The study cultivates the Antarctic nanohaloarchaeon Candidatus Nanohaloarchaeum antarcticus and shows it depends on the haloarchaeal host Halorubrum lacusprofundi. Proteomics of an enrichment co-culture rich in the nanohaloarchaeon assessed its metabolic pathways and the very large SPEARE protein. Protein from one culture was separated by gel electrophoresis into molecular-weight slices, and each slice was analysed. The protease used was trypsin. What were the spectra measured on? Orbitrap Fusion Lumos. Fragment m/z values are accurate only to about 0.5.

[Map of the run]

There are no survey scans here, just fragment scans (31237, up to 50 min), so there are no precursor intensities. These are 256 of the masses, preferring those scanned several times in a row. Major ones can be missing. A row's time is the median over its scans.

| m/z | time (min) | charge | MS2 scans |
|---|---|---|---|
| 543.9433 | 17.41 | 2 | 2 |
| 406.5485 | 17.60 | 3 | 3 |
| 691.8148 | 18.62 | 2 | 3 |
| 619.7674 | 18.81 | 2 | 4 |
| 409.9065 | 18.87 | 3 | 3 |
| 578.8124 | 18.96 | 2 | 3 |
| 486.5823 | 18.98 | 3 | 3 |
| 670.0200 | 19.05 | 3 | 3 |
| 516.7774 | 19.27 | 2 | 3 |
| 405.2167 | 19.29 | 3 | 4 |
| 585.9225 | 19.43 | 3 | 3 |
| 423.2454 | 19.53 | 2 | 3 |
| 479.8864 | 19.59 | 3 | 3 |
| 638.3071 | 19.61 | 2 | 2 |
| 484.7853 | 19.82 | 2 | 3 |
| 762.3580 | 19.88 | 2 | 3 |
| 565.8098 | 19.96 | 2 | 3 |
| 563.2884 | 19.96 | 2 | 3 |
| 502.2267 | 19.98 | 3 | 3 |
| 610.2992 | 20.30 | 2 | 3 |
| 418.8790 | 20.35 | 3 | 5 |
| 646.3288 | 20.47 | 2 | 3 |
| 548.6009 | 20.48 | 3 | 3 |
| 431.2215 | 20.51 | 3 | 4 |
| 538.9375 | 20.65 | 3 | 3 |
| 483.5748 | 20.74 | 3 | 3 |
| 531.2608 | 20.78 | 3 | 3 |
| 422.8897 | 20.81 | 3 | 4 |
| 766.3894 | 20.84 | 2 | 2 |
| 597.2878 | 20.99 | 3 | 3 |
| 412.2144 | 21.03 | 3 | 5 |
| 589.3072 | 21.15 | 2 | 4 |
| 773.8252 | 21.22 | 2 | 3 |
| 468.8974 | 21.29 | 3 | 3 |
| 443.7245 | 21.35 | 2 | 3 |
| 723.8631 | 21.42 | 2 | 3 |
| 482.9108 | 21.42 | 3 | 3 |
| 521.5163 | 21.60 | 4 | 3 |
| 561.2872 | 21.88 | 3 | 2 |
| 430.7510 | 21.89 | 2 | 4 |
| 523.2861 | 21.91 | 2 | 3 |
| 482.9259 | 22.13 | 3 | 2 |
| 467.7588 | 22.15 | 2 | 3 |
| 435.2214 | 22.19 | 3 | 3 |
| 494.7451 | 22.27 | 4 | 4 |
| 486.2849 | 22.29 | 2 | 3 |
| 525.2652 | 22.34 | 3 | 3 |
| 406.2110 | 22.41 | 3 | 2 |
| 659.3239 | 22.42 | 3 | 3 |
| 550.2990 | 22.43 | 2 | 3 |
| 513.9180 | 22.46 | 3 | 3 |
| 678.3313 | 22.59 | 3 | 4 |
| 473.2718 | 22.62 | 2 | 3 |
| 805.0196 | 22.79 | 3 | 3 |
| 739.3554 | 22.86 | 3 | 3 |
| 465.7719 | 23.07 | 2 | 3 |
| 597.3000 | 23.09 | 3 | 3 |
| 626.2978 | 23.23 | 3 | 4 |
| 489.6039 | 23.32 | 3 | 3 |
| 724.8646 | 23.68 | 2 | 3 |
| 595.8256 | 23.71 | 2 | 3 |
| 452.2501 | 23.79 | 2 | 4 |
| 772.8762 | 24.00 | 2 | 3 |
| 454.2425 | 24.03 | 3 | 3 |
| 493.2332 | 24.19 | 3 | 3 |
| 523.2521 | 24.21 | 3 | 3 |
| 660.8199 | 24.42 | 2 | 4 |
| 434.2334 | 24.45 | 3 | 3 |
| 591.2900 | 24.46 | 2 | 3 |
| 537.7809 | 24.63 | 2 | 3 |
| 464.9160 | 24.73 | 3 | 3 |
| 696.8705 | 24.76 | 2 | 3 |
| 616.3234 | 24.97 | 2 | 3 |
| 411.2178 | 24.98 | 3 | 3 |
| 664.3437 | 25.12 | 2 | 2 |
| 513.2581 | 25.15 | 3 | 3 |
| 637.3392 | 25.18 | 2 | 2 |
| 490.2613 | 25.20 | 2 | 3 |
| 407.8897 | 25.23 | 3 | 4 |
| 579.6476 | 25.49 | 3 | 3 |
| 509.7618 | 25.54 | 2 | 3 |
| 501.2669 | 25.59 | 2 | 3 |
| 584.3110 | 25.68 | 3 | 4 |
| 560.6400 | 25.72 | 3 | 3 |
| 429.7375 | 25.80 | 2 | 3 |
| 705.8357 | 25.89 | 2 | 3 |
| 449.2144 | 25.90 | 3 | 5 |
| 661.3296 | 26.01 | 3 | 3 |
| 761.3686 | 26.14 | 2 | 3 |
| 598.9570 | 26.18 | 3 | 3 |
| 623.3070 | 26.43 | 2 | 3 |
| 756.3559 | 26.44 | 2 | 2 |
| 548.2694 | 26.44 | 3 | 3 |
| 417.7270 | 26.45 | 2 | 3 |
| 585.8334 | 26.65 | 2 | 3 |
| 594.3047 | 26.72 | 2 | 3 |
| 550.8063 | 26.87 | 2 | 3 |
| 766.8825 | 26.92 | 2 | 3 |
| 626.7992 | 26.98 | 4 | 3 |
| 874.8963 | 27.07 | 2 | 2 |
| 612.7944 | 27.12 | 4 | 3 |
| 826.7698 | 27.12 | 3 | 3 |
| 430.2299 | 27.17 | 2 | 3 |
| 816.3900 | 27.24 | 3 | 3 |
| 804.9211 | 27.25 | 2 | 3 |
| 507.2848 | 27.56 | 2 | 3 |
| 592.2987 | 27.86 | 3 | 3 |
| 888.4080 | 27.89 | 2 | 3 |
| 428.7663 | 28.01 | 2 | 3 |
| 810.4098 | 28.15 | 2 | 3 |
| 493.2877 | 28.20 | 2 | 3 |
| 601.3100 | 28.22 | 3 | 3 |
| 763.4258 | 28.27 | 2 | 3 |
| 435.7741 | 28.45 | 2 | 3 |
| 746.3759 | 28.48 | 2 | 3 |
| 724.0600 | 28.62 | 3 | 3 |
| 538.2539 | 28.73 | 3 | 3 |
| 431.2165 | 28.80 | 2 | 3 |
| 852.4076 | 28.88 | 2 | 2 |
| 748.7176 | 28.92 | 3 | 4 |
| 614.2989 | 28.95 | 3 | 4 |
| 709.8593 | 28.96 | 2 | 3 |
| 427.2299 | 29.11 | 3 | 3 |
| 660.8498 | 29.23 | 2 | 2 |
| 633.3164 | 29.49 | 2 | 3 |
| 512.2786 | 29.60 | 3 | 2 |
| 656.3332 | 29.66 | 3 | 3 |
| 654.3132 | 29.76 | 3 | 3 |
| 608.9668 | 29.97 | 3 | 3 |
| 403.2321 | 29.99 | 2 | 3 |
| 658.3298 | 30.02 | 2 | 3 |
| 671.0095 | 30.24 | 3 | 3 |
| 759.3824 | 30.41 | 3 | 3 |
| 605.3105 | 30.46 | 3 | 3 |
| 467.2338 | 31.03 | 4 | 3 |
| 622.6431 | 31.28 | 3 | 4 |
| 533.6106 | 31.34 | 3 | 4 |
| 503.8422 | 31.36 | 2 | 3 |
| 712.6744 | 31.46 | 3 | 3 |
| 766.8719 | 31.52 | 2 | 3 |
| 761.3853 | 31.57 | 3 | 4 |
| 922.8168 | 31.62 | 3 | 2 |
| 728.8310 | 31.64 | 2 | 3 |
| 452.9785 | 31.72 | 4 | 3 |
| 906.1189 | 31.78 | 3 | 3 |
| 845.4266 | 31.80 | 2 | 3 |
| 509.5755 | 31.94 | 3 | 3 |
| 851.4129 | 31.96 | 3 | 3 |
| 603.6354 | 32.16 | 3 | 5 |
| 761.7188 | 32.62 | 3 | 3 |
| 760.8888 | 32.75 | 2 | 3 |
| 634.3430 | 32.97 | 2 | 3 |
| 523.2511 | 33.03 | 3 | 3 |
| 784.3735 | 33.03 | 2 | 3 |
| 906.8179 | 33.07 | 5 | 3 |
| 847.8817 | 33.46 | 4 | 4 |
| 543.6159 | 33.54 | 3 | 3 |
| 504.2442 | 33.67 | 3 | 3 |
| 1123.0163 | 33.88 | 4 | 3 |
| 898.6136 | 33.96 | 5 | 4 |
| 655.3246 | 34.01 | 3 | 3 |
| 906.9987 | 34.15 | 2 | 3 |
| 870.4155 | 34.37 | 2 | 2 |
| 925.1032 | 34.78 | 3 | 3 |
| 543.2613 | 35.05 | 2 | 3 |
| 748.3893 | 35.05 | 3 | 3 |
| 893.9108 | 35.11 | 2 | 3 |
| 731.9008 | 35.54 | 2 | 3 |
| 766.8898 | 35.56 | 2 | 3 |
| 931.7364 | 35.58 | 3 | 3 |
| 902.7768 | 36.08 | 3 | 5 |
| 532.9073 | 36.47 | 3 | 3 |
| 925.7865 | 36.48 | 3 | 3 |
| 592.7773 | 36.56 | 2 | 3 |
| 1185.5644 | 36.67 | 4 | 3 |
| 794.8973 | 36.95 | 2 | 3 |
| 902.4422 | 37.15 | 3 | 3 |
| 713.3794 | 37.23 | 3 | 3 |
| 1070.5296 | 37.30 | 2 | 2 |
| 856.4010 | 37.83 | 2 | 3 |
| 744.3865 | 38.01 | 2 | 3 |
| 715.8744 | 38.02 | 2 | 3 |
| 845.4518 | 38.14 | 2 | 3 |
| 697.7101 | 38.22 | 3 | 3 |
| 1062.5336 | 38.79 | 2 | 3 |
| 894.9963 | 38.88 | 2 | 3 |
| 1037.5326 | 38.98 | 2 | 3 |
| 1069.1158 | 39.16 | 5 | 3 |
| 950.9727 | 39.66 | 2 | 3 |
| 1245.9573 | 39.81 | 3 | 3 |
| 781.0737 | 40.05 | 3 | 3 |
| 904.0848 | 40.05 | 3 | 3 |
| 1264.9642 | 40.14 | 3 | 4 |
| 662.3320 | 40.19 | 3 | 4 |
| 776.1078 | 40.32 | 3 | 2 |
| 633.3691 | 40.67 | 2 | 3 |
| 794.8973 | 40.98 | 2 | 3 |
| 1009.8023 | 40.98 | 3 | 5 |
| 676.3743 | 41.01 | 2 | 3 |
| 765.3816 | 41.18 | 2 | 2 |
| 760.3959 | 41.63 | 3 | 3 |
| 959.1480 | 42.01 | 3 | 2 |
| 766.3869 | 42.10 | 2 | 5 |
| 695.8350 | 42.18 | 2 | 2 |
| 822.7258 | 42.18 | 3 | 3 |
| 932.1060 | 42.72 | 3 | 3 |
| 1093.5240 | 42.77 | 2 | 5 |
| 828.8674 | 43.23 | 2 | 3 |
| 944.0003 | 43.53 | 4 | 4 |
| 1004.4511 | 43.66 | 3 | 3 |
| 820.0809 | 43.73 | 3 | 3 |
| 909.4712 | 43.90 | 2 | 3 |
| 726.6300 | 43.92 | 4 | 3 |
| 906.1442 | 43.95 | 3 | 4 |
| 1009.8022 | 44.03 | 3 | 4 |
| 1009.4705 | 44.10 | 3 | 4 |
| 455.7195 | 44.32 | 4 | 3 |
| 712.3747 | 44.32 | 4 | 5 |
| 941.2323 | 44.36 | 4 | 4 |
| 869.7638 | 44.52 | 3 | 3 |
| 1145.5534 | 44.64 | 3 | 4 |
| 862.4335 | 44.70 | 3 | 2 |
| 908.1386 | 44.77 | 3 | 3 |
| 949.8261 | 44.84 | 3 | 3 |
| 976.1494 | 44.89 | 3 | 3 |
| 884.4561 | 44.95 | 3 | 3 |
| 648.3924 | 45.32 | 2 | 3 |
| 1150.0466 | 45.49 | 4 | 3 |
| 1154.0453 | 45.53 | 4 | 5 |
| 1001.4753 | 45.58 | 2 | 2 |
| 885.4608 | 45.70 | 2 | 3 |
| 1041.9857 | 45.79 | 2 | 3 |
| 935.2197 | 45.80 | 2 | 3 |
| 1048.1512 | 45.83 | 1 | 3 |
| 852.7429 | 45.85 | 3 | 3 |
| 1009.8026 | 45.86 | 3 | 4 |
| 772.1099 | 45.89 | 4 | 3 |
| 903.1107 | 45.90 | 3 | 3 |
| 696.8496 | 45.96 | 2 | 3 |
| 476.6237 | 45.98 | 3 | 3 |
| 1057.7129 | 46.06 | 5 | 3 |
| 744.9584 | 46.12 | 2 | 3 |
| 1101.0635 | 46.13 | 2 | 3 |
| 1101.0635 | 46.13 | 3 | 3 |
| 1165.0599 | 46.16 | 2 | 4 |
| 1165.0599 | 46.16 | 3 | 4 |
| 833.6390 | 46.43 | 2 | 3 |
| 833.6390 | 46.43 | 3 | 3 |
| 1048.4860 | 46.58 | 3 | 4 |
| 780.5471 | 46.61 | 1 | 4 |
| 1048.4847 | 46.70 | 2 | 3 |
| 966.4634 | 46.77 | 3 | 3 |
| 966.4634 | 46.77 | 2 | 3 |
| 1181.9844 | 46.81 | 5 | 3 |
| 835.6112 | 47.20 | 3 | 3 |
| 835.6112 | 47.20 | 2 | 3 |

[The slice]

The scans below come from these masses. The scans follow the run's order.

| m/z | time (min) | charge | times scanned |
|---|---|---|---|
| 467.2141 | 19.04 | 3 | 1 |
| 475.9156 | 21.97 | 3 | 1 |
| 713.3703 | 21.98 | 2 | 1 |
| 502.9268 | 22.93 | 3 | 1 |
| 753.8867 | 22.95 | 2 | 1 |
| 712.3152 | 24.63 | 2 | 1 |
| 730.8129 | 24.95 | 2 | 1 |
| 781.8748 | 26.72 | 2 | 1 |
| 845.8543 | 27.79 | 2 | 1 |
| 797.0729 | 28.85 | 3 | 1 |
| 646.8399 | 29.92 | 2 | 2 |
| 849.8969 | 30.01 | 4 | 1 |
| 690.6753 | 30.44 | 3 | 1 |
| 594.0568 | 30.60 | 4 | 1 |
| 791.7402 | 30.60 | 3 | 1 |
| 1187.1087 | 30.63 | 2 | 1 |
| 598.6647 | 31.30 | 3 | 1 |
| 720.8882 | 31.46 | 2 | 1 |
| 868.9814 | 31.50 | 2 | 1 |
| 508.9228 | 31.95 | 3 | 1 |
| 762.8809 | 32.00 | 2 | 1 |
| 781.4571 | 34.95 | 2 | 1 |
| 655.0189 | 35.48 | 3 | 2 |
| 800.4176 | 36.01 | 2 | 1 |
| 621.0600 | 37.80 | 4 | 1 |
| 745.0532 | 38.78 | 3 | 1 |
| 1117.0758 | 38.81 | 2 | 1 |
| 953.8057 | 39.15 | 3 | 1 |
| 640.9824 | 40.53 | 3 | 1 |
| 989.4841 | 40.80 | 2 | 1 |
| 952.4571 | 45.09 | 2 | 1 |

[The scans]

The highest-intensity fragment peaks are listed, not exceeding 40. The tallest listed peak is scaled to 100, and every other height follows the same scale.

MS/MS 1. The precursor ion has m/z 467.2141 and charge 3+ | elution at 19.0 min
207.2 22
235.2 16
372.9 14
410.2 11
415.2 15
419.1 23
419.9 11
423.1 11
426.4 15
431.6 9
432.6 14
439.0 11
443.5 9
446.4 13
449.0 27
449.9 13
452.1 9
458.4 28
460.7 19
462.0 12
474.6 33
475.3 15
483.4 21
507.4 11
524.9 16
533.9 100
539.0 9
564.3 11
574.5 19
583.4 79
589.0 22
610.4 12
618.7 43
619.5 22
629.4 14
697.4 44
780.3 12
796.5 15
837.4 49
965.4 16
What it could be:
1. YAVTQGGC[Carbamidomethyl]HNHR (secure)
Fragment assignments: 207.2 a2; 235.2 b2; 410.2 b8-H2O²⁺ or y7-H2O²⁺; 419.1 y7²⁺ or b8²⁺; 426.4 y3; 483.4 y8²⁺; 524.9 y9-H2O²⁺; 533.9 y9²⁺; 574.5 y10-H2O²⁺; 583.4 y10²⁺; 618.7 y11²⁺; 780.3 y6; 837.4 y7 or b8; 965.4 y8

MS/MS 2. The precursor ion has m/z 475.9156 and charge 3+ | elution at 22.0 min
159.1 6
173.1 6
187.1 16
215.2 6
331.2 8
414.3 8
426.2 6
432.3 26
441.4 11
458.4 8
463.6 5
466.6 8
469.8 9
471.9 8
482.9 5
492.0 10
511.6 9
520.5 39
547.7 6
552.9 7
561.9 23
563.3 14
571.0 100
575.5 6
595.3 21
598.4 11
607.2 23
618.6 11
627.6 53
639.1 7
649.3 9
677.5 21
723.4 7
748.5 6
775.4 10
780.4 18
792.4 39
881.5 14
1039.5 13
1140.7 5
What it could be:
1. ATITGTTGKGEYAR (secure)
Fragment assignments: 173.1 b2; 426.2 b5-H2O; 432.3 y8-H2O²⁺; 441.4 y8²⁺; 482.9 y9-H2O²⁺; 492.0 y9²⁺; 511.6 y10-H2O²⁺; 520.5 y10²⁺; 561.9 y11-H2O²⁺; 571.0 y11²⁺; 595.3 y5; 627.6 y12²⁺; 723.4 y6; 780.4 y7; 881.5 y8; 1039.5 y10; 1140.7 y11

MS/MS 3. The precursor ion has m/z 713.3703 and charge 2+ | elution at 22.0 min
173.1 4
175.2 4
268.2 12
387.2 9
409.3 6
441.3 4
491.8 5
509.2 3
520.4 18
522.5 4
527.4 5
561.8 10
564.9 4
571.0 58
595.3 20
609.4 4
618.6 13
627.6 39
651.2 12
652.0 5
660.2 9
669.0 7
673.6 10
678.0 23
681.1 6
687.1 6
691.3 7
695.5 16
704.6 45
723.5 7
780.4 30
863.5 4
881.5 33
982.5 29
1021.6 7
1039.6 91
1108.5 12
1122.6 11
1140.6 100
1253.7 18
The same neutral mass as scan 2, in a different charge state and at about the same time. Recurring here: scan 2's y8, y8²⁺, y9²⁺, y10, y10²⁺, y11, y11²⁺ and y12²⁺.
What it could be:
1. ATITGTTGKGEYAR (secure)
Fragment assignments: 173.1 b2; 175.2 y1; 268.2 b3-H2O; 387.2 b4; 409.3 y3; 441.3 y8²⁺; 491.8 y9²⁺; 509.2 b11²⁺; 520.4 y10²⁺; 527.4 b6-H2O; 561.8 y11-H2O²⁺; 571.0 y11²⁺; 595.3 y5; 618.6 y12-H2O²⁺; 627.6 y12²⁺; 669.0 y13-H2O²⁺; 678.0 y13²⁺; 704.6 precursor-H2O²⁺; 723.5 y6; 780.4 y7; 863.5 y8-H2O; 881.5 y8; 982.5 y9; 1021.6 y10-H2O; 1039.6 y10; 1122.6 y11-H2O; 1140.6 y11; 1253.7 y12

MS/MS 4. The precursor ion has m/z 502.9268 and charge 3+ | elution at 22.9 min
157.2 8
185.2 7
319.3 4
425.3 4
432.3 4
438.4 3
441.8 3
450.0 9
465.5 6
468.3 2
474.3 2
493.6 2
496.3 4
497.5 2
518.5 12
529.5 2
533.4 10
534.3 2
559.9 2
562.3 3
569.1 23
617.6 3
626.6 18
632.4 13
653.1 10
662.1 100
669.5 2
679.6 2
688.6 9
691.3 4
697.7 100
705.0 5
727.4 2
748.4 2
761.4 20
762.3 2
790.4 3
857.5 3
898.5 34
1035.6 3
What it could be:
1. LAADTHHEVTIGSR (secure)
Fragment assignments: 157.2 a2 or y1-H2O; 185.2 b2; 319.3 y3; 432.3 y4; 438.4 b8²⁺; 450.0 y8²⁺; 518.5 y9²⁺; 533.4 y5; 534.3 y5+i; 569.1 y10²⁺; 626.6 y11²⁺; 632.4 y6; 653.1 y12-H2O²⁺; 662.1 y12²⁺; 688.6 y13-H2O²⁺; 697.7 y13²⁺; 761.4 y7; 762.3 y7+i; 857.5 b8-H2O; 898.5 y8; 1035.6 y9

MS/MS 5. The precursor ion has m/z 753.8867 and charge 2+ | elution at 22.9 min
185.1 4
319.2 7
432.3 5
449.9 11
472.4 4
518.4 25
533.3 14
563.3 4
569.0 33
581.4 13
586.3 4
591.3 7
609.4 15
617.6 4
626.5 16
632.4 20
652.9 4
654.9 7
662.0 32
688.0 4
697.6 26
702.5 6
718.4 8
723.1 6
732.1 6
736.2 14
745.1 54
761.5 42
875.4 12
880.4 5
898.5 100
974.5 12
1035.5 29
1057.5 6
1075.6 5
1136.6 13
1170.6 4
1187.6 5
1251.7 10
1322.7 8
Same neutral mass as scan 4, at another charge and at about the same time. Recurring here: that scan's y8, y8²⁺, y9, y9²⁺, y10²⁺, y11²⁺, y12²⁺ and y13²⁺.
What it could be:
1. LAADTHHEVTIGSR (secure)
Fragment assignments: 185.1 b2; 319.2 y3; 432.3 y4; 449.9 y8²⁺; 472.4 b5; 518.4 y9²⁺; 533.3 y5; 569.0 y10²⁺; 581.4 a6; 591.3 b6-H2O; 609.4 b6; 617.6 y11-H2O²⁺; 626.5 y11²⁺; 632.4 y6; 652.9 y12-H2O²⁺; 662.0 y12²⁺; 697.6 y13²⁺; 718.4 a7; 745.1 precursor-H2O²⁺; 761.5 y7; 875.4 b8; 880.4 y8-H2O; 898.5 y8; 974.5 b9; 1035.5 y9; 1057.5 b10-H2O; 1075.6 b10; 1136.6 y10; 1170.6 b11-H2O; 1251.7 y11; 1322.7 y12

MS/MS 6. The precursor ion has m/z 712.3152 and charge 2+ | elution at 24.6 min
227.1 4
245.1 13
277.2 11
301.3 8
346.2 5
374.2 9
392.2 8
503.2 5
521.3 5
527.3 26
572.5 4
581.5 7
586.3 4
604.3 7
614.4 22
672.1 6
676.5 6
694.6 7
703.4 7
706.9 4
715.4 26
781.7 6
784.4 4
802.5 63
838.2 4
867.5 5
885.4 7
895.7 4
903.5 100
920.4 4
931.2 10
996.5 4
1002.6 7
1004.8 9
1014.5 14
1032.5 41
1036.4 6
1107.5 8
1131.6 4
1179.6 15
What it could be:
1. EDFETSTSPEGPK (secure)
Fragment assignments: 227.1 b2-H2O; 245.1 b2; 301.3 y3; 374.2 b3-H2O; 392.2 b3; 503.2 b4-H2O; 521.3 b4; 527.3 y5; 604.3 b5-H2O; 614.4 y6; 703.4 precursor-H2O²⁺; 715.4 y7; 784.4 y8-H2O; 802.5 y8; 885.4 y9-H2O; 903.5 y9; 1014.5 y10-H2O; 1032.5 y10; 1179.6 y11

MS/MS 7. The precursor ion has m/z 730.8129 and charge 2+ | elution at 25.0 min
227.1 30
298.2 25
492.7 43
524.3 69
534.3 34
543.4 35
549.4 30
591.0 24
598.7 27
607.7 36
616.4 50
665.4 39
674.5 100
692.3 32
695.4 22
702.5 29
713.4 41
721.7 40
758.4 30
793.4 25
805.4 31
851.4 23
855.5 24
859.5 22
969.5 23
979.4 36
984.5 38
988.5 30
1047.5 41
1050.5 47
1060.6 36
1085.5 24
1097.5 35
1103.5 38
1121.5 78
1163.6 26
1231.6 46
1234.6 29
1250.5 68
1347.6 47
What it could be:
1. LPEAAGEHYETED (secure)
Fragment assignments: 549.4 b10²⁺; 591.0 b11-H2O²⁺; 674.5 y12²⁺; 721.7 precursor-H2O²⁺; 793.4 y6; 805.4 b8; 979.4 y8; 1050.5 y9; 1097.5 b10; 1121.5 y10; 1250.5 y11; 1347.6 y12

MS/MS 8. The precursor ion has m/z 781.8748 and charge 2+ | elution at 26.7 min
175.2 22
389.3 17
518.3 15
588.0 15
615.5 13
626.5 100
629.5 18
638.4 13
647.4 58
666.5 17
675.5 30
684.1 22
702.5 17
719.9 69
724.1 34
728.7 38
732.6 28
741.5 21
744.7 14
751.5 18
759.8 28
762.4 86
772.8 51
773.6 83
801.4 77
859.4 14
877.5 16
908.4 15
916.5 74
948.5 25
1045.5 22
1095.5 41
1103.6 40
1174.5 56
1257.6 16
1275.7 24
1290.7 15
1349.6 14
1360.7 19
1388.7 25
What it could be:
1. VPDRFADDEETLR (secure)
Fragment assignments: 175.2 y1; 389.3 y3; 518.3 y4; 588.0 b10²⁺; 615.5 b5; 626.5 y10²⁺; 629.5 b11-H2O²⁺ or y5-H2O; 638.4 b11²⁺; 647.4 y5; 684.1 y11²⁺; 732.6 y12²⁺; 762.4 y6; 772.8 precursor-H2O²⁺; 801.4 b7; 859.4 y7-H2O; 877.5 y7; 916.5 b8; 948.5 y8; 1045.5 b9; 1095.5 y9; 1174.5 b10; 1257.6 b11-H2O; 1275.7 b11; 1349.6 y11-NH3; 1360.7 a12; 1388.7 b12

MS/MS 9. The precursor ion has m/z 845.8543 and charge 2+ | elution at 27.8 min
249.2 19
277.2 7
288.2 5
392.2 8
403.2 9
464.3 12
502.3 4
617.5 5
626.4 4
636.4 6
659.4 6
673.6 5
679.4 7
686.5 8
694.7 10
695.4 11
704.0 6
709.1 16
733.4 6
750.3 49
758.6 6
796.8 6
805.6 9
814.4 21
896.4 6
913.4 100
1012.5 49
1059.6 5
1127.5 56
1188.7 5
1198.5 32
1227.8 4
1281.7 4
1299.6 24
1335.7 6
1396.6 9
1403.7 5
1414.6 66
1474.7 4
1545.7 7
What it could be:
1. YIDTADVYGGGDC[Carbamidomethyl]ER (secure)
Fragment assignments: 249.2 a2; 277.2 b2; 392.2 b3; 464.3 y3; 636.4 y5; 679.4 b6; 733.4 y7-NH3; 750.3 y7; 896.4 y8-NH3; 913.4 y8; 1012.5 y9; 1127.5 y10; 1198.5 y11; 1227.8 b12; 1281.7 y12-H2O; 1299.6 y12; 1396.6 y13-H2O; 1414.6 y13

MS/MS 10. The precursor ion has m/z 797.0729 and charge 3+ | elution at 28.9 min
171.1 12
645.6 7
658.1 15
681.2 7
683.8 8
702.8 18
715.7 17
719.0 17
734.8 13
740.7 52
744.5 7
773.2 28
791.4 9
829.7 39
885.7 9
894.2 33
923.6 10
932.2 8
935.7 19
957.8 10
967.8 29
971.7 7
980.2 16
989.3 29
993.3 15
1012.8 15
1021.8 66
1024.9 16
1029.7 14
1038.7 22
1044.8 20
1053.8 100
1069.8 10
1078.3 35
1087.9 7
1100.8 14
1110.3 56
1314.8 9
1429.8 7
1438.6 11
What it could be:
1. AVLGDM[Oxidation]ELDDTLNKRQEINAK (secure)
Fragment assignments: 171.1 b2; 658.1 y11²⁺; 683.8 y17³⁺; 702.8 b13²⁺ or y18³⁺; 715.7 y12²⁺; 740.7 y19³⁺; 773.2 y13²⁺; 791.4 precursor-H2O³⁺; 829.7 y14²⁺; 894.2 y15²⁺; 967.8 y16²⁺; 1024.9 y17²⁺; 1029.7 b18²⁺; 1044.8 y18-H2O²⁺; 1053.8 y18²⁺; 1100.8 y9; 1110.3 y19²⁺; 1314.8 y11; 1429.8 y12

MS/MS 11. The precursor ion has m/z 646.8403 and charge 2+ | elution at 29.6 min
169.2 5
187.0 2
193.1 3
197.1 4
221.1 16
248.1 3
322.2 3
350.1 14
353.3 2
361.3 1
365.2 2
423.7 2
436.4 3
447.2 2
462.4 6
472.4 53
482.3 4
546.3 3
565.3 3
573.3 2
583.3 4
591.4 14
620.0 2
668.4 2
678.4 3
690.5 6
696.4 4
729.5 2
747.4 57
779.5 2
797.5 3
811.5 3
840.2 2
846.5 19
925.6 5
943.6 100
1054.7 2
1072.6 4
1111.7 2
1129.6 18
What it could be:
1. YGEPVGVETLTK (secure)
Fragment assignments: 193.1 a2; 221.1 b2; 248.1 y2; 322.2 a3; 350.1 b3; 361.3 y3; 447.2 b4; 462.4 y4; 472.4 y9²⁺; 546.3 b5; 565.3 y11²⁺; 573.3 y5-H2O; 591.4 y5; 690.5 y6; 729.5 y7-H2O; 747.4 y7; 846.5 y8; 925.6 y9-H2O; 943.6 y9; 1054.7 y10-H2O; 1072.6 y10; 1111.7 y11-H2O; 1129.6 y11

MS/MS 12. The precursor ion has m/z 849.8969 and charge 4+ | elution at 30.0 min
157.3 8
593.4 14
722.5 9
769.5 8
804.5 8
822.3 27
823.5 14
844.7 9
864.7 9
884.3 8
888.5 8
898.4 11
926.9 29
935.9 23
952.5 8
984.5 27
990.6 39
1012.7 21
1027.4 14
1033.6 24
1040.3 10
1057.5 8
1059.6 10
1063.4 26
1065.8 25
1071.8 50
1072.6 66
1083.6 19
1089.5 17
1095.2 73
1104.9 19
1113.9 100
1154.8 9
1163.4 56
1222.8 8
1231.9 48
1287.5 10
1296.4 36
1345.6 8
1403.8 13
What it could be:
1. LADEYDVEHVTTGDALRANKDMETEYGTPR (secure)
Fragment assignments: 593.4 y5; 722.5 y6; 823.5 y7; 864.7 y23³⁺; 926.9 y16²⁺; 935.9 y25³⁺ or b25³⁺; 952.5 y8; 990.6 y26³⁺; 1012.7 y18²⁺; 1033.6 y27³⁺; 1063.4 y19²⁺; 1071.8 y28³⁺; 1072.6 b9; 1083.6 y9; 1095.2 y29³⁺; 1113.9 y20²⁺; 1163.4 y21²⁺; 1231.9 y22²⁺; 1287.5 y23-H2O²⁺ or b23²⁺; 1296.4 y23²⁺; 1345.6 y24²⁺

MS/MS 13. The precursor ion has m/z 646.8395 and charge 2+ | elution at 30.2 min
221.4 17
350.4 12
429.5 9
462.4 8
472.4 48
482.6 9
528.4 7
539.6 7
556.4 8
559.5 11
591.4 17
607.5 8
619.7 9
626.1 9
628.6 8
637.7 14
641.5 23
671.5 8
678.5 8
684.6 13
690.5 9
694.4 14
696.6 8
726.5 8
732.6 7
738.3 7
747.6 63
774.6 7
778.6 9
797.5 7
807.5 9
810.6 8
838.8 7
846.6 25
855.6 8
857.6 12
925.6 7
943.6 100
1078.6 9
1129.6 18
Same precursor as scan 11. The peaks in common include scan 11's y4, y5, y6, y7, y8, y9, y9²⁺ and y11.
What it could be:
1. YGEPVGVETLTK (secure)
Fragment assignments: 350.4 b3; 462.4 y4; 472.4 y9²⁺; 528.4 b5-H2O; 556.4 y11-H2O²⁺; 591.4 y5; 690.5 y6; 747.6 y7; 846.6 y8; 925.6 y9-H2O; 943.6 y9; 1129.6 y11

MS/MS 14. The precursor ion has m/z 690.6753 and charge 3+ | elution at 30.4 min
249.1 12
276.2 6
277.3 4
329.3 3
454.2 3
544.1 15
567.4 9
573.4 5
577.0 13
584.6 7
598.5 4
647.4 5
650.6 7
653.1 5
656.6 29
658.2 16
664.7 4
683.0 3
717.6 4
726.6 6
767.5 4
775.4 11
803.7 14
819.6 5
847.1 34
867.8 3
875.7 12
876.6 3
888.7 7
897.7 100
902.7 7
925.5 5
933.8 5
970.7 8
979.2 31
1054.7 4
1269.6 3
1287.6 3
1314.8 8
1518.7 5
What it could be:
1. IYTSGSFLDEREVPAETR (secure)
Fragment assignments: 249.1 a2; 276.2 y2; 544.1 y9²⁺; 573.4 y5; 653.1 y17³⁺; 658.2 y11²⁺; 803.7 y14²⁺; 847.1 y15²⁺; 897.7 y16²⁺; 979.2 y17²⁺; 1269.6 b11; 1314.8 y11

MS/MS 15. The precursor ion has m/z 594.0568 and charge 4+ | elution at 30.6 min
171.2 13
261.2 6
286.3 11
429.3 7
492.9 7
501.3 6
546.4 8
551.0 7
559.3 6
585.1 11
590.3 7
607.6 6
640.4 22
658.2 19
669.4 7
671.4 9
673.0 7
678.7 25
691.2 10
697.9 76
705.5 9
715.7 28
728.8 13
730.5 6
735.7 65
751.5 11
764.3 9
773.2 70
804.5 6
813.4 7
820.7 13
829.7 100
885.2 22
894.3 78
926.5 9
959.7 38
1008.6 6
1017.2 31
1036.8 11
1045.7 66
Compared with scan 10, the neutral mass is about 16.00 Da lighter. The peaks in common include that scan's b2, y11²⁺, y12²⁺, y13²⁺, y14²⁺ and y15²⁺. Moved by the same mass, divided by the ion's charge: that scan's y16²⁺ to 959.7, y17²⁺ to 1017.2, y17³⁺ to 678.7, y18²⁺ to 1045.7.
What it could be:
1. AVLGDMELDDTLNKRQEINAK (secure)
Fragment assignments: 171.2 b2; 551.0 y9²⁺; 559.3 a6; 607.6 y10²⁺; 640.4 y16³⁺; 658.2 y11²⁺; 678.7 y17³⁺; 715.7 y12²⁺; 773.2 y13²⁺; 820.7 y14-H2O²⁺; 829.7 y14²⁺; 885.2 y15-H2O²⁺; 894.3 y15²⁺; 926.5 b9-H2O; 959.7 y16²⁺; 1017.2 y17²⁺; 1036.8 y18-H2O²⁺; 1045.7 y18²⁺

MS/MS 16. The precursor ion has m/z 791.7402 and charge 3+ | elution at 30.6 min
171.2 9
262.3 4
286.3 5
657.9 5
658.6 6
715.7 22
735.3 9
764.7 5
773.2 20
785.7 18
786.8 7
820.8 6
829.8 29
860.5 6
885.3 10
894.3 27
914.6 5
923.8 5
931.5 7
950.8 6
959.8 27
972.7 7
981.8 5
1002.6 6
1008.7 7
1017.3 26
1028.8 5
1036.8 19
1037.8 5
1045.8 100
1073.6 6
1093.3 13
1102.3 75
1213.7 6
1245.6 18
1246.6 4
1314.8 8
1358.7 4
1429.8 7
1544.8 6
Same neutral mass as scan 15, at another charge and at about the same time. Shared peaks include scan 15's y11²⁺, y12²⁺, y13²⁺, y14²⁺, y15²⁺, y16²⁺, y17²⁺ and y18²⁺.
What it could be:
1. AVLGDMELDDTLNKRQEINAK (probable)
Fragment assignments: 171.2 b2; 657.9 y11²⁺; 715.7 y12²⁺; 735.3 y19³⁺; 773.2 y13²⁺; 785.7 precursor-H2O³⁺; 829.8 y14²⁺; 885.3 y15-H2O²⁺; 894.3 y15²⁺; 959.8 y16²⁺; 1017.3 y17²⁺; 1036.8 y18-H2O²⁺; 1045.8 y18²⁺; 1093.3 y19-H2O²⁺; 1102.3 y19²⁺; 1213.7 y10; 1245.6 a12; 1314.8 y11; 1429.8 y12; 1544.8 y13

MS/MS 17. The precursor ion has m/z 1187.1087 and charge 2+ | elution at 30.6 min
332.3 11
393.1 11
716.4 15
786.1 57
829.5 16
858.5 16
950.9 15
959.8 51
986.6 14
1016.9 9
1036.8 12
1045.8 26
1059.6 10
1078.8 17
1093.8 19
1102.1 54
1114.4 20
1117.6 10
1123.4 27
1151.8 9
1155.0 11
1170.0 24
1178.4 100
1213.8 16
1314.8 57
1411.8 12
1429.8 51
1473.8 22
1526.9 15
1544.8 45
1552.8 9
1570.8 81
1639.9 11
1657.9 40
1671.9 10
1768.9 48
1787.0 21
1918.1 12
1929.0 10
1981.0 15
Same neutral mass as scan 16, at another charge and at about the same time. The peaks in common include scan 16's y10, y11, y12, y13, y16²⁺, y17²⁺, y18²⁺ and y19²⁺.
What it could be:
1. AVLGDMELDDTLNKRQEINAK (secure)
Fragment assignments: 332.3 y3; 716.4 b7; 829.5 b8; 858.5 y7; 959.8 y16²⁺; 986.6 y8; 1016.9 y17²⁺; 1045.8 y18²⁺; 1059.6 b10; 1078.8 b19²⁺; 1102.1 y19²⁺; 1114.4 b20²⁺; 1151.8 y20²⁺; 1178.4 precursor-H2O²⁺; 1213.8 y10; 1314.8 y11; 1411.8 y12-H2O; 1429.8 y12; 1526.9 y13-H2O; 1544.8 y13; 1639.9 y14-H2O; 1657.9 y14; 1671.9 b15; 1768.9 y15-H2O; 1787.0 y15; 1918.1 y16; 1929.0 b17

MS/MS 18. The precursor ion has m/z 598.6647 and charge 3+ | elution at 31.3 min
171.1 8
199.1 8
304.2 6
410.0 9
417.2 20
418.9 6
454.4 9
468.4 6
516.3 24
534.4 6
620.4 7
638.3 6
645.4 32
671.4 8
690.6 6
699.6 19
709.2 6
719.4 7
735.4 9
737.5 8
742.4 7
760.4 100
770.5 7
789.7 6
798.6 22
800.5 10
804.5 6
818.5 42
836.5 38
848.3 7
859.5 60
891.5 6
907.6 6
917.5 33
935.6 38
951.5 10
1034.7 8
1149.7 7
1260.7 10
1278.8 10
What it could be:
1. VVVVHGGSTVVDEVIER (secure)
Fragment assignments: 171.1 a2; 199.1 b2; 304.2 y2; 410.0 b9-H2O²⁺; 417.2 y3; 418.9 b9²⁺; 468.4 b10²⁺; 516.3 y4; 534.4 b5; 620.4 a7; 645.4 y5; 690.6 y13-H2O²⁺; 699.6 y13²⁺; 735.4 b8; 742.4 y6-H2O; 760.4 y6; 798.6 y15²⁺; 818.5 b9-H2O; 836.5 b9; 848.3 y16²⁺; 859.5 y7; 917.5 b10-H2O; 935.6 b10; 1034.7 b11; 1149.7 b12; 1260.7 y12 or b13-H2O; 1278.8 b13

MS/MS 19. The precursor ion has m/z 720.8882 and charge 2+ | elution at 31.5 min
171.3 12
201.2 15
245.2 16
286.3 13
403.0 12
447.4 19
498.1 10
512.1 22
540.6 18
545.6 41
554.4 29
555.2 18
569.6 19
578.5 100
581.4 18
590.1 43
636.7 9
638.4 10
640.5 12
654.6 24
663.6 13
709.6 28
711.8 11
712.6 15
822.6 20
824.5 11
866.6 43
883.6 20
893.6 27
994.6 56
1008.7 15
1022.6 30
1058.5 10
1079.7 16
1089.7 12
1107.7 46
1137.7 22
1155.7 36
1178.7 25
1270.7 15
What it could be:
1. GLDPVRLDKLAED (secure)
Fragment assignments: 171.3 b2; 245.2 y2-H2O; 286.3 b3; 447.4 y4; 554.4 b10²⁺; 578.5 y10²⁺; 590.1 b11²⁺; 638.4 b6; 654.6 b12²⁺; 711.8 precursor-H2O²⁺; 866.6 b8; 994.6 b9; 1058.5 y9; 1079.7 a10; 1089.7 b10-H2O; 1107.7 b10; 1137.7 y10-H2O; 1155.7 y10; 1178.7 b11; 1270.7 y11

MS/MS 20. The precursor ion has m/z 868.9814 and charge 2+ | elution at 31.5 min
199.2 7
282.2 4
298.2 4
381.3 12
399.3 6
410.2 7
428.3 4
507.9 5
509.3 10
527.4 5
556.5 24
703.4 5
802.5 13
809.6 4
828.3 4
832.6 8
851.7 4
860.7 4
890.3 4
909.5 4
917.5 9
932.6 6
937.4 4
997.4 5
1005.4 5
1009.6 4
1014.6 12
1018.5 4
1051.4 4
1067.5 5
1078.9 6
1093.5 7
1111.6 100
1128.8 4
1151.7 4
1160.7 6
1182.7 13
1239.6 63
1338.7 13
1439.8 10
What it could be:
1. VVVTVGAPPDVGAETVAR (secure)
Fragment assignments: 199.2 b2; 298.2 b3; 381.3 b4-H2O; 399.3 b4; 428.3 y4-H2O; 507.9 y10²⁺; 527.4 a6; 556.5 y11²⁺; 703.4 y7; 802.5 y8; 917.5 y9; 1014.6 y10; 1093.5 y11-H2O; 1111.6 y11; 1182.7 y12; 1239.6 y13; 1338.7 y14; 1439.8 y15

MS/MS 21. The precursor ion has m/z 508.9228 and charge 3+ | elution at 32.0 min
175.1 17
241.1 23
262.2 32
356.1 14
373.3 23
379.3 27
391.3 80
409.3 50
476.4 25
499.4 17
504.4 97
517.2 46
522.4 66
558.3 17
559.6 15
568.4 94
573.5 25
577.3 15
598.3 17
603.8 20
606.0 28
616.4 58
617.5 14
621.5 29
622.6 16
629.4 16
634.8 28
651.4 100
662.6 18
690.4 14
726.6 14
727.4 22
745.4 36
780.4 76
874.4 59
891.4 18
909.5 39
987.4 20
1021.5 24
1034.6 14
What it could be:
1. SKETAVEEFIESR (secure)
Fragment assignments: 175.1 y1; 262.2 y2; 373.3 b7²⁺ or y3-H2O; 391.3 y3; 504.4 y4; 517.2 b5; 616.4 b6; 617.5 b6+i; 651.4 y5; 727.4 b7-H2O; 745.4 b7; 780.4 y6; 874.4 b8; 909.5 y7; 1021.5 b9

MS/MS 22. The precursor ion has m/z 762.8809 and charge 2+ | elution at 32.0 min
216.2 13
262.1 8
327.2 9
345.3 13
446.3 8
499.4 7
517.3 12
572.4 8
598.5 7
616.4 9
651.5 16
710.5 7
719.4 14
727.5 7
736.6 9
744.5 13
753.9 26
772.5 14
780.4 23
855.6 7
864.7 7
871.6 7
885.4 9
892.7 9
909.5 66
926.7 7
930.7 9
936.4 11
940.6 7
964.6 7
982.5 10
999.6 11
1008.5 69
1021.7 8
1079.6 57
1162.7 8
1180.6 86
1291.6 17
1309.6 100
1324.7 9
Same neutral mass as scan 21, in a different charge state and at about the same time. Shared peaks include scan 21's b5, b6, b9, y2, y5, y6 and y7.
What it could be:
1. SKETAVEEFIESR (secure)
Fragment assignments: 216.2 b2; 262.1 y2; 327.2 b3-H2O; 345.3 b3; 446.3 b4; 499.4 b5-H2O; 517.3 b5; 598.5 b6-H2O; 616.4 b6; 651.5 y5; 710.5 y12-H2O²⁺; 719.4 y12²⁺; 727.5 b7-H2O; 753.9 precursor-H2O²⁺; 780.4 y6; 909.5 y7; 1008.5 y8; 1021.7 b9; 1079.6 y9; 1162.7 y10-H2O; 1180.6 y10; 1291.6 y11-H2O; 1309.6 y11

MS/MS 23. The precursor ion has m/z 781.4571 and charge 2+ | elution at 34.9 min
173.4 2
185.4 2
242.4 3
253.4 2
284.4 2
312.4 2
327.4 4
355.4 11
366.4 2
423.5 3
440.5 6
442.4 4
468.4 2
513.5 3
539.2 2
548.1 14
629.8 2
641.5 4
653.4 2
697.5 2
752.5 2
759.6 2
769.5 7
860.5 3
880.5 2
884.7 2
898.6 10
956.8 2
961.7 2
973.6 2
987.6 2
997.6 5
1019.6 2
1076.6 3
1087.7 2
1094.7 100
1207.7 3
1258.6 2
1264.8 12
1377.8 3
What it could be:
1. ALLGLPVEQQAPVAR (secure)
Fragment assignments: 185.4 b2; 355.4 b4; 440.5 a5; 442.4 y4; 468.4 b5; 513.5 y5; 548.1 y10²⁺; 641.5 y6; 752.5 y7-NH3; 769.5 y7; 880.5 y8-H2O; 898.6 y8; 997.6 y9; 1076.6 y10-H2O; 1094.7 y10; 1207.7 y11; 1264.8 y12; 1377.8 y13

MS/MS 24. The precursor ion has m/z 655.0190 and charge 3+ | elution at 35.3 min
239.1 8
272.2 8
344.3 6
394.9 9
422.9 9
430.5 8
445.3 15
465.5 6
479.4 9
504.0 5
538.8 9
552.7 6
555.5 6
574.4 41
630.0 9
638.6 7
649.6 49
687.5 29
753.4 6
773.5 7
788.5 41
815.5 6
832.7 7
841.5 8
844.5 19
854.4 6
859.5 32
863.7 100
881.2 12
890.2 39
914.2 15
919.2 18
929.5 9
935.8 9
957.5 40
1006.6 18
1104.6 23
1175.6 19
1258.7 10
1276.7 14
What it could be:
1. ALDDRIC[Carbamidomethyl]LFATLEAAKR (secure)
Fragment assignments: 272.2 a3; 344.3 y6²⁺; 394.9 y7²⁺; 422.9 b7²⁺; 430.5 y8²⁺; 445.3 y4; 479.4 b8²⁺; 504.0 y9²⁺; 552.7 b9²⁺; 555.5 y14³⁺; 574.4 y5; 630.0 b11-H2O²⁺; 687.5 y6; 788.5 y7; 832.7 y14²⁺; 841.5 y8-H2O; 844.5 b7; 859.5 y8; 890.2 y15²⁺; 929.5 a8; 957.5 b8; 1006.6 y9; 1104.6 b9; 1175.6 b10; 1258.7 b11-H2O; 1276.7 b11

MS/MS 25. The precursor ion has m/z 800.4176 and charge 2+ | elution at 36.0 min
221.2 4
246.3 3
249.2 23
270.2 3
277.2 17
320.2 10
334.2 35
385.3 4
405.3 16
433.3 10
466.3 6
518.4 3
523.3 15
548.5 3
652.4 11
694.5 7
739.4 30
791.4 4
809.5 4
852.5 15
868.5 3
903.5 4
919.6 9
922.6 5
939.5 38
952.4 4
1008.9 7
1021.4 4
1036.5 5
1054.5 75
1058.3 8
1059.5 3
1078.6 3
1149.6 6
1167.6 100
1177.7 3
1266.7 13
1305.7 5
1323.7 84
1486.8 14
What it could be:
1. IYGVLDSLSEGGYVK (secure)
Fragment assignments: 246.3 y2; 249.2 a2; 277.2 b2; 334.2 b3; 405.3 a4; 433.3 b4; 466.3 y4; 518.4 a5; 523.3 y5; 652.4 y6; 739.4 y7; 791.4 precursor-H2O²⁺; 852.5 y8; 922.6 y9-NH3; 939.5 y9; 1036.5 y10-H2O; 1054.5 y10; 1149.6 y11-H2O; 1167.6 y11; 1266.7 y12; 1305.7 y13-H2O; 1323.7 y13; 1486.8 y14

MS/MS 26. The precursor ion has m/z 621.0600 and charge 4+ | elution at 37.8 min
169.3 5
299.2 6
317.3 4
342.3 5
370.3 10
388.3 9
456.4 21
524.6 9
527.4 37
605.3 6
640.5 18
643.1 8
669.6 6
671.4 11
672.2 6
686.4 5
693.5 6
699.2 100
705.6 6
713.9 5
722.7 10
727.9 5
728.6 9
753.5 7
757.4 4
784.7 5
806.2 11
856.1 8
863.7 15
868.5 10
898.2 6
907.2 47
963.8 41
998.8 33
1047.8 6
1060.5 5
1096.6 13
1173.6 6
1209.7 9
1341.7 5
What it could be:
1. GGSDAPALSDSDAKLVEDLLAGSHR (secure)
Fragment assignments: 299.2 b4-H2O; 317.3 b4; 370.3 b5-H2O; 388.3 b5; 456.4 y4; 527.4 y5; 640.5 y6; 643.1 y18³⁺; 693.5 b15²⁺; 722.7 y21³⁺; 753.5 y7; 806.2 y15²⁺; 856.1 b18-H2O²⁺; 863.7 y16²⁺; 868.5 y8; 898.2 y17-H2O²⁺; 907.2 y17²⁺; 963.8 y18²⁺; 998.8 y19²⁺; 1047.8 y20²⁺; 1096.6 y10; 1209.7 y11

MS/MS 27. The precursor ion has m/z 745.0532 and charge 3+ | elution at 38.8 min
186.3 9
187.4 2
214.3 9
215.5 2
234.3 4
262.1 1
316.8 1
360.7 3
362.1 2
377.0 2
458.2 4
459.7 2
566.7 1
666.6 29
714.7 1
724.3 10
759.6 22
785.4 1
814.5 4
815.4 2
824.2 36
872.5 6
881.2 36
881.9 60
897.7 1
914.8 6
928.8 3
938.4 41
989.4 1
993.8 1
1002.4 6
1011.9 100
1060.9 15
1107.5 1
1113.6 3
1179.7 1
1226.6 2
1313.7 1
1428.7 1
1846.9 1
What it could be:
1. IVFLDEADSLTDEAQAALRR (probable)
Fragment assignments: 458.2 y8²⁺; 814.5 y15-H2O²⁺; 881.2 y16²⁺; 914.8 y8; 1060.9 y19²⁺; 1113.6 y10-NH3

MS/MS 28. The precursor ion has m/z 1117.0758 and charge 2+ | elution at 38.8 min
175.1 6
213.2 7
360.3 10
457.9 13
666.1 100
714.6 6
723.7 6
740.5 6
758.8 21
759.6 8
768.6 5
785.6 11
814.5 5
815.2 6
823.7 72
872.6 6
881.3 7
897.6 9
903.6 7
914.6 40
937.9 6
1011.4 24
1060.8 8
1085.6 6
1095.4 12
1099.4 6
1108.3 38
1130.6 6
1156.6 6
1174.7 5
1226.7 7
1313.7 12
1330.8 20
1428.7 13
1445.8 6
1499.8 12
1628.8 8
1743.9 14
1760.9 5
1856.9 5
Same neutral mass as scan 27, at another charge and at about the same time. Recurring here: scan 27's y8, y16²⁺ and y19²⁺.
What it could be:
1. IVFLDEADSLTDEAQAALRR (secure)
Fragment assignments: 175.1 y1; 213.2 b2; 360.3 b3; 666.1 y12²⁺; 714.6 y6; 723.7 y13²⁺; 758.8 y14²⁺; 768.6 y7-NH3; 785.6 y7; 814.5 y15-H2O²⁺; 823.7 y15²⁺; 881.3 y16²⁺; 897.6 y8-NH3; 903.6 b8; 914.6 y8; 1011.4 y18²⁺; 1060.8 y19²⁺; 1085.6 b10-H2O; 1108.3 precursor-H2O²⁺; 1130.6 y10; 1226.7 y11-NH3; 1313.7 y12-NH3; 1330.8 y12; 1428.7 y13-NH3; 1445.8 y13; 1499.8 y14-NH3; 1628.8 y15-NH3; 1743.9 y16-NH3; 1760.9 y16; 1856.9 y17-NH3

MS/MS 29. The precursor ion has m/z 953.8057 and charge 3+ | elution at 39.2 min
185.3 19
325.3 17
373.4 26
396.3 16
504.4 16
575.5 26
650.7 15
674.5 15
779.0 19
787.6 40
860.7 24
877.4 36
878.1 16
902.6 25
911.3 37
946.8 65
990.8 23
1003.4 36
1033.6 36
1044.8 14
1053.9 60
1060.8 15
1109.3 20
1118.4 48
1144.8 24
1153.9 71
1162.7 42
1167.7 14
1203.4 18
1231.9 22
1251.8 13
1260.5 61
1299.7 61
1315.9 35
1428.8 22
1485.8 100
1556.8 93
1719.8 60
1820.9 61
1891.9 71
What it could be:
1. VLQGGVAETIATYAGEHEMDLVAMPTR (secure)
Fragment assignments: 185.3 a2; 373.4 y3; 504.4 y4; 575.5 y5; 650.7 y11²⁺; 674.5 y6; 779.0 y14²⁺; 787.6 y7; 860.7 y15²⁺; 902.6 y8; 911.3 y16²⁺; 946.8 y17²⁺; 1003.4 y18²⁺; 1033.6 y9; 1044.8 y19-H2O²⁺; 1053.9 y19²⁺; 1109.3 y20-H2O²⁺; 1118.4 y20²⁺; 1144.8 y21-H2O²⁺; 1153.9 y21²⁺; 1162.7 y10; 1203.4 y22²⁺; 1231.9 y23²⁺; 1260.5 y24²⁺; 1299.7 y11; 1428.8 y12; 1485.8 y13; 1556.8 y14; 1719.8 y15; 1820.9 y16; 1891.9 y17

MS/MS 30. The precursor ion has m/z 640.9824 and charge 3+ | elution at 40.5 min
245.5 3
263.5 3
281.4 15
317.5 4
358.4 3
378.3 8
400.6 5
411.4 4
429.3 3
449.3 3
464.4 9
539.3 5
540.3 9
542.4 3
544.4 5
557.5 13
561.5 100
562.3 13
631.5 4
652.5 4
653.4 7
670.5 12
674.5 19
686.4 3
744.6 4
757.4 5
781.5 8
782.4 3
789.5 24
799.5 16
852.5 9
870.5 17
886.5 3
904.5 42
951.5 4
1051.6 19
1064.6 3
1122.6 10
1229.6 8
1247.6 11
What it could be:
1. QALDEIEAFDDLPFAAR (secure)
Fragment assignments: 281.4 y5²⁺; 464.4 y4; 539.3 b5-H2O; 540.3 b5-NH3; 544.4 y5-NH3; 557.5 b5; 561.5 y5; 562.3 y5+i; 652.5 b6-H2O; 653.4 b6-NH3; 670.5 b6; 674.5 y6; 781.5 b7-H2O; 789.5 y7; 799.5 b7; 852.5 b8-H2O or y15-H2O²⁺; 870.5 b8; 886.5 y8-H2O; 904.5 y8; 1051.6 y9; 1122.6 y10; 1229.6 b11-H2O; 1247.6 b11

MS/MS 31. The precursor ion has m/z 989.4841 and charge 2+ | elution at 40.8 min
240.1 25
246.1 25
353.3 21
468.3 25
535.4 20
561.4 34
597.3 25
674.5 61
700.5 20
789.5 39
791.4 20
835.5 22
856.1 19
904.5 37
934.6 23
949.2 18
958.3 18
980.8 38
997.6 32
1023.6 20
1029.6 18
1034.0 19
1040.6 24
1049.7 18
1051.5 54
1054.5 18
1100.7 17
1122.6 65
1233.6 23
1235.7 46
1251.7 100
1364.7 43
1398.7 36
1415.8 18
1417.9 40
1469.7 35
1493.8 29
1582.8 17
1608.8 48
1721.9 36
What it could be: no peptide assigned

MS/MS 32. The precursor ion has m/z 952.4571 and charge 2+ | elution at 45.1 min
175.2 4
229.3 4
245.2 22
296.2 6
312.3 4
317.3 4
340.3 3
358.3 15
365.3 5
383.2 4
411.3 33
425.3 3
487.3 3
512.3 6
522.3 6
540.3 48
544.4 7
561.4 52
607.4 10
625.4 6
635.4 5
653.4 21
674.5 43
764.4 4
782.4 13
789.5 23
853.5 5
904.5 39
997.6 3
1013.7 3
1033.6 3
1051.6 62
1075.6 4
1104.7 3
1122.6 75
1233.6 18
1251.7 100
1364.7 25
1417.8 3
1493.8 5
Relative to scan 30, this peptide measures about 17.03 Da lighter. The peaks in common include scan 30's y5, y6, y7, y8, y9 and y10. Moved by the same mass: that scan's b5 to 540.3, b6 to 653.4, b7 to 782.4, b8 to 853.5.
What it could be:
1. [Gln->pyro-Glu]-QALDEIEAFDDLPFAAR (secure)
Fragment assignments: 175.2 y1; 229.3 y2-NH3; 296.2 b3; 317.3 y3; 383.2 a4; 411.3 b4; 512.3 a5; 522.3 b5-H2O; 540.3 b5; 544.4 y5-NH3; 561.4 y5; 625.4 a6; 635.4 b6-H2O; 653.4 b6; 674.5 y6; 764.4 b7-H2O; 782.4 b7; 789.5 y7; 853.5 b8; 904.5 y8; 1033.6 y9-H2O; 1051.6 y9; 1104.7 y10-H2O; 1122.6 y10; 1233.6 y11-H2O; 1251.7 y11; 1364.7 y12; 1493.8 y13

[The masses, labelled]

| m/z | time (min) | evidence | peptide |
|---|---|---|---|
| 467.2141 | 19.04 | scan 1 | YAVTQGGC[Carbamidomethyl]HNHR |
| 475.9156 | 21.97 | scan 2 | ATITGTTGKGEYAR |
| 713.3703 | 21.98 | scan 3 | ATITGTTGKGEYAR |
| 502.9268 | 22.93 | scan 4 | LAADTHHEVTIGSR |
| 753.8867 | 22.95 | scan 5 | LAADTHHEVTIGSR |
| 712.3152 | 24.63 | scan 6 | EDFETSTSPEGPK |
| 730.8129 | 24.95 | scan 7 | LPEAAGEHYETED |
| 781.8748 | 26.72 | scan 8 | VPDRFADDEETLR |
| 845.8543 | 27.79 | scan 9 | YIDTADVYGGGDC[Carbamidomethyl]ER |
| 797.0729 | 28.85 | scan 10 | AVLGDM[Oxidation]ELDDTLNKRQEINAK |
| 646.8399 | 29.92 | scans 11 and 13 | YGEPVGVETLTK |
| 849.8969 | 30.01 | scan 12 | LADEYDVEHVTTGDALRANKDMETEYGTPR |
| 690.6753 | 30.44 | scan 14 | IYTSGSFLDEREVPAETR |
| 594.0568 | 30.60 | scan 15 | AVLGDMELDDTLNKRQEINAK |
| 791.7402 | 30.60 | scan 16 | AVLGDMELDDTLNKRQEINAK |
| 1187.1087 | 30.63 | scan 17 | AVLGDMELDDTLNKRQEINAK |
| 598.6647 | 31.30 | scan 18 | VVVVHGGSTVVDEVIER |
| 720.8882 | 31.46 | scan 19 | GLDPVRLDKLAED |
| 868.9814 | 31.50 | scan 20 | VVVTVGAPPDVGAETVAR |
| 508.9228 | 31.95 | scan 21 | SKETAVEEFIESR |
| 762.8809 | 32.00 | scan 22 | SKETAVEEFIESR |
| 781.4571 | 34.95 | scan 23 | ALLGLPVEQQAPVAR |
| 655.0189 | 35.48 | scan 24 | ALDDRIC[Carbamidomethyl]LFATLEAAKR |
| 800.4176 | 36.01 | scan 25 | IYGVLDSLSEGGYVK |
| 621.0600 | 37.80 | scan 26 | GGSDAPALSDSDAKLVEDLLAGSHR |
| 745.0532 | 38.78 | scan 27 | IVFLDEADSLTDEAQAALRR |
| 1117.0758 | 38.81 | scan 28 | IVFLDEADSLTDEAQAALRR |
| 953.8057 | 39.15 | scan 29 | VLQGGVAETIATYAGEHEMDLVAMPTR |
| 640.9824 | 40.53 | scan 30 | QALDEIEAFDDLPFAAR |
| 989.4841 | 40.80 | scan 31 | unassigned |
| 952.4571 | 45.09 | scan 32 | [Gln->pyro-Glu]-QALDEIEAFDDLPFAAR |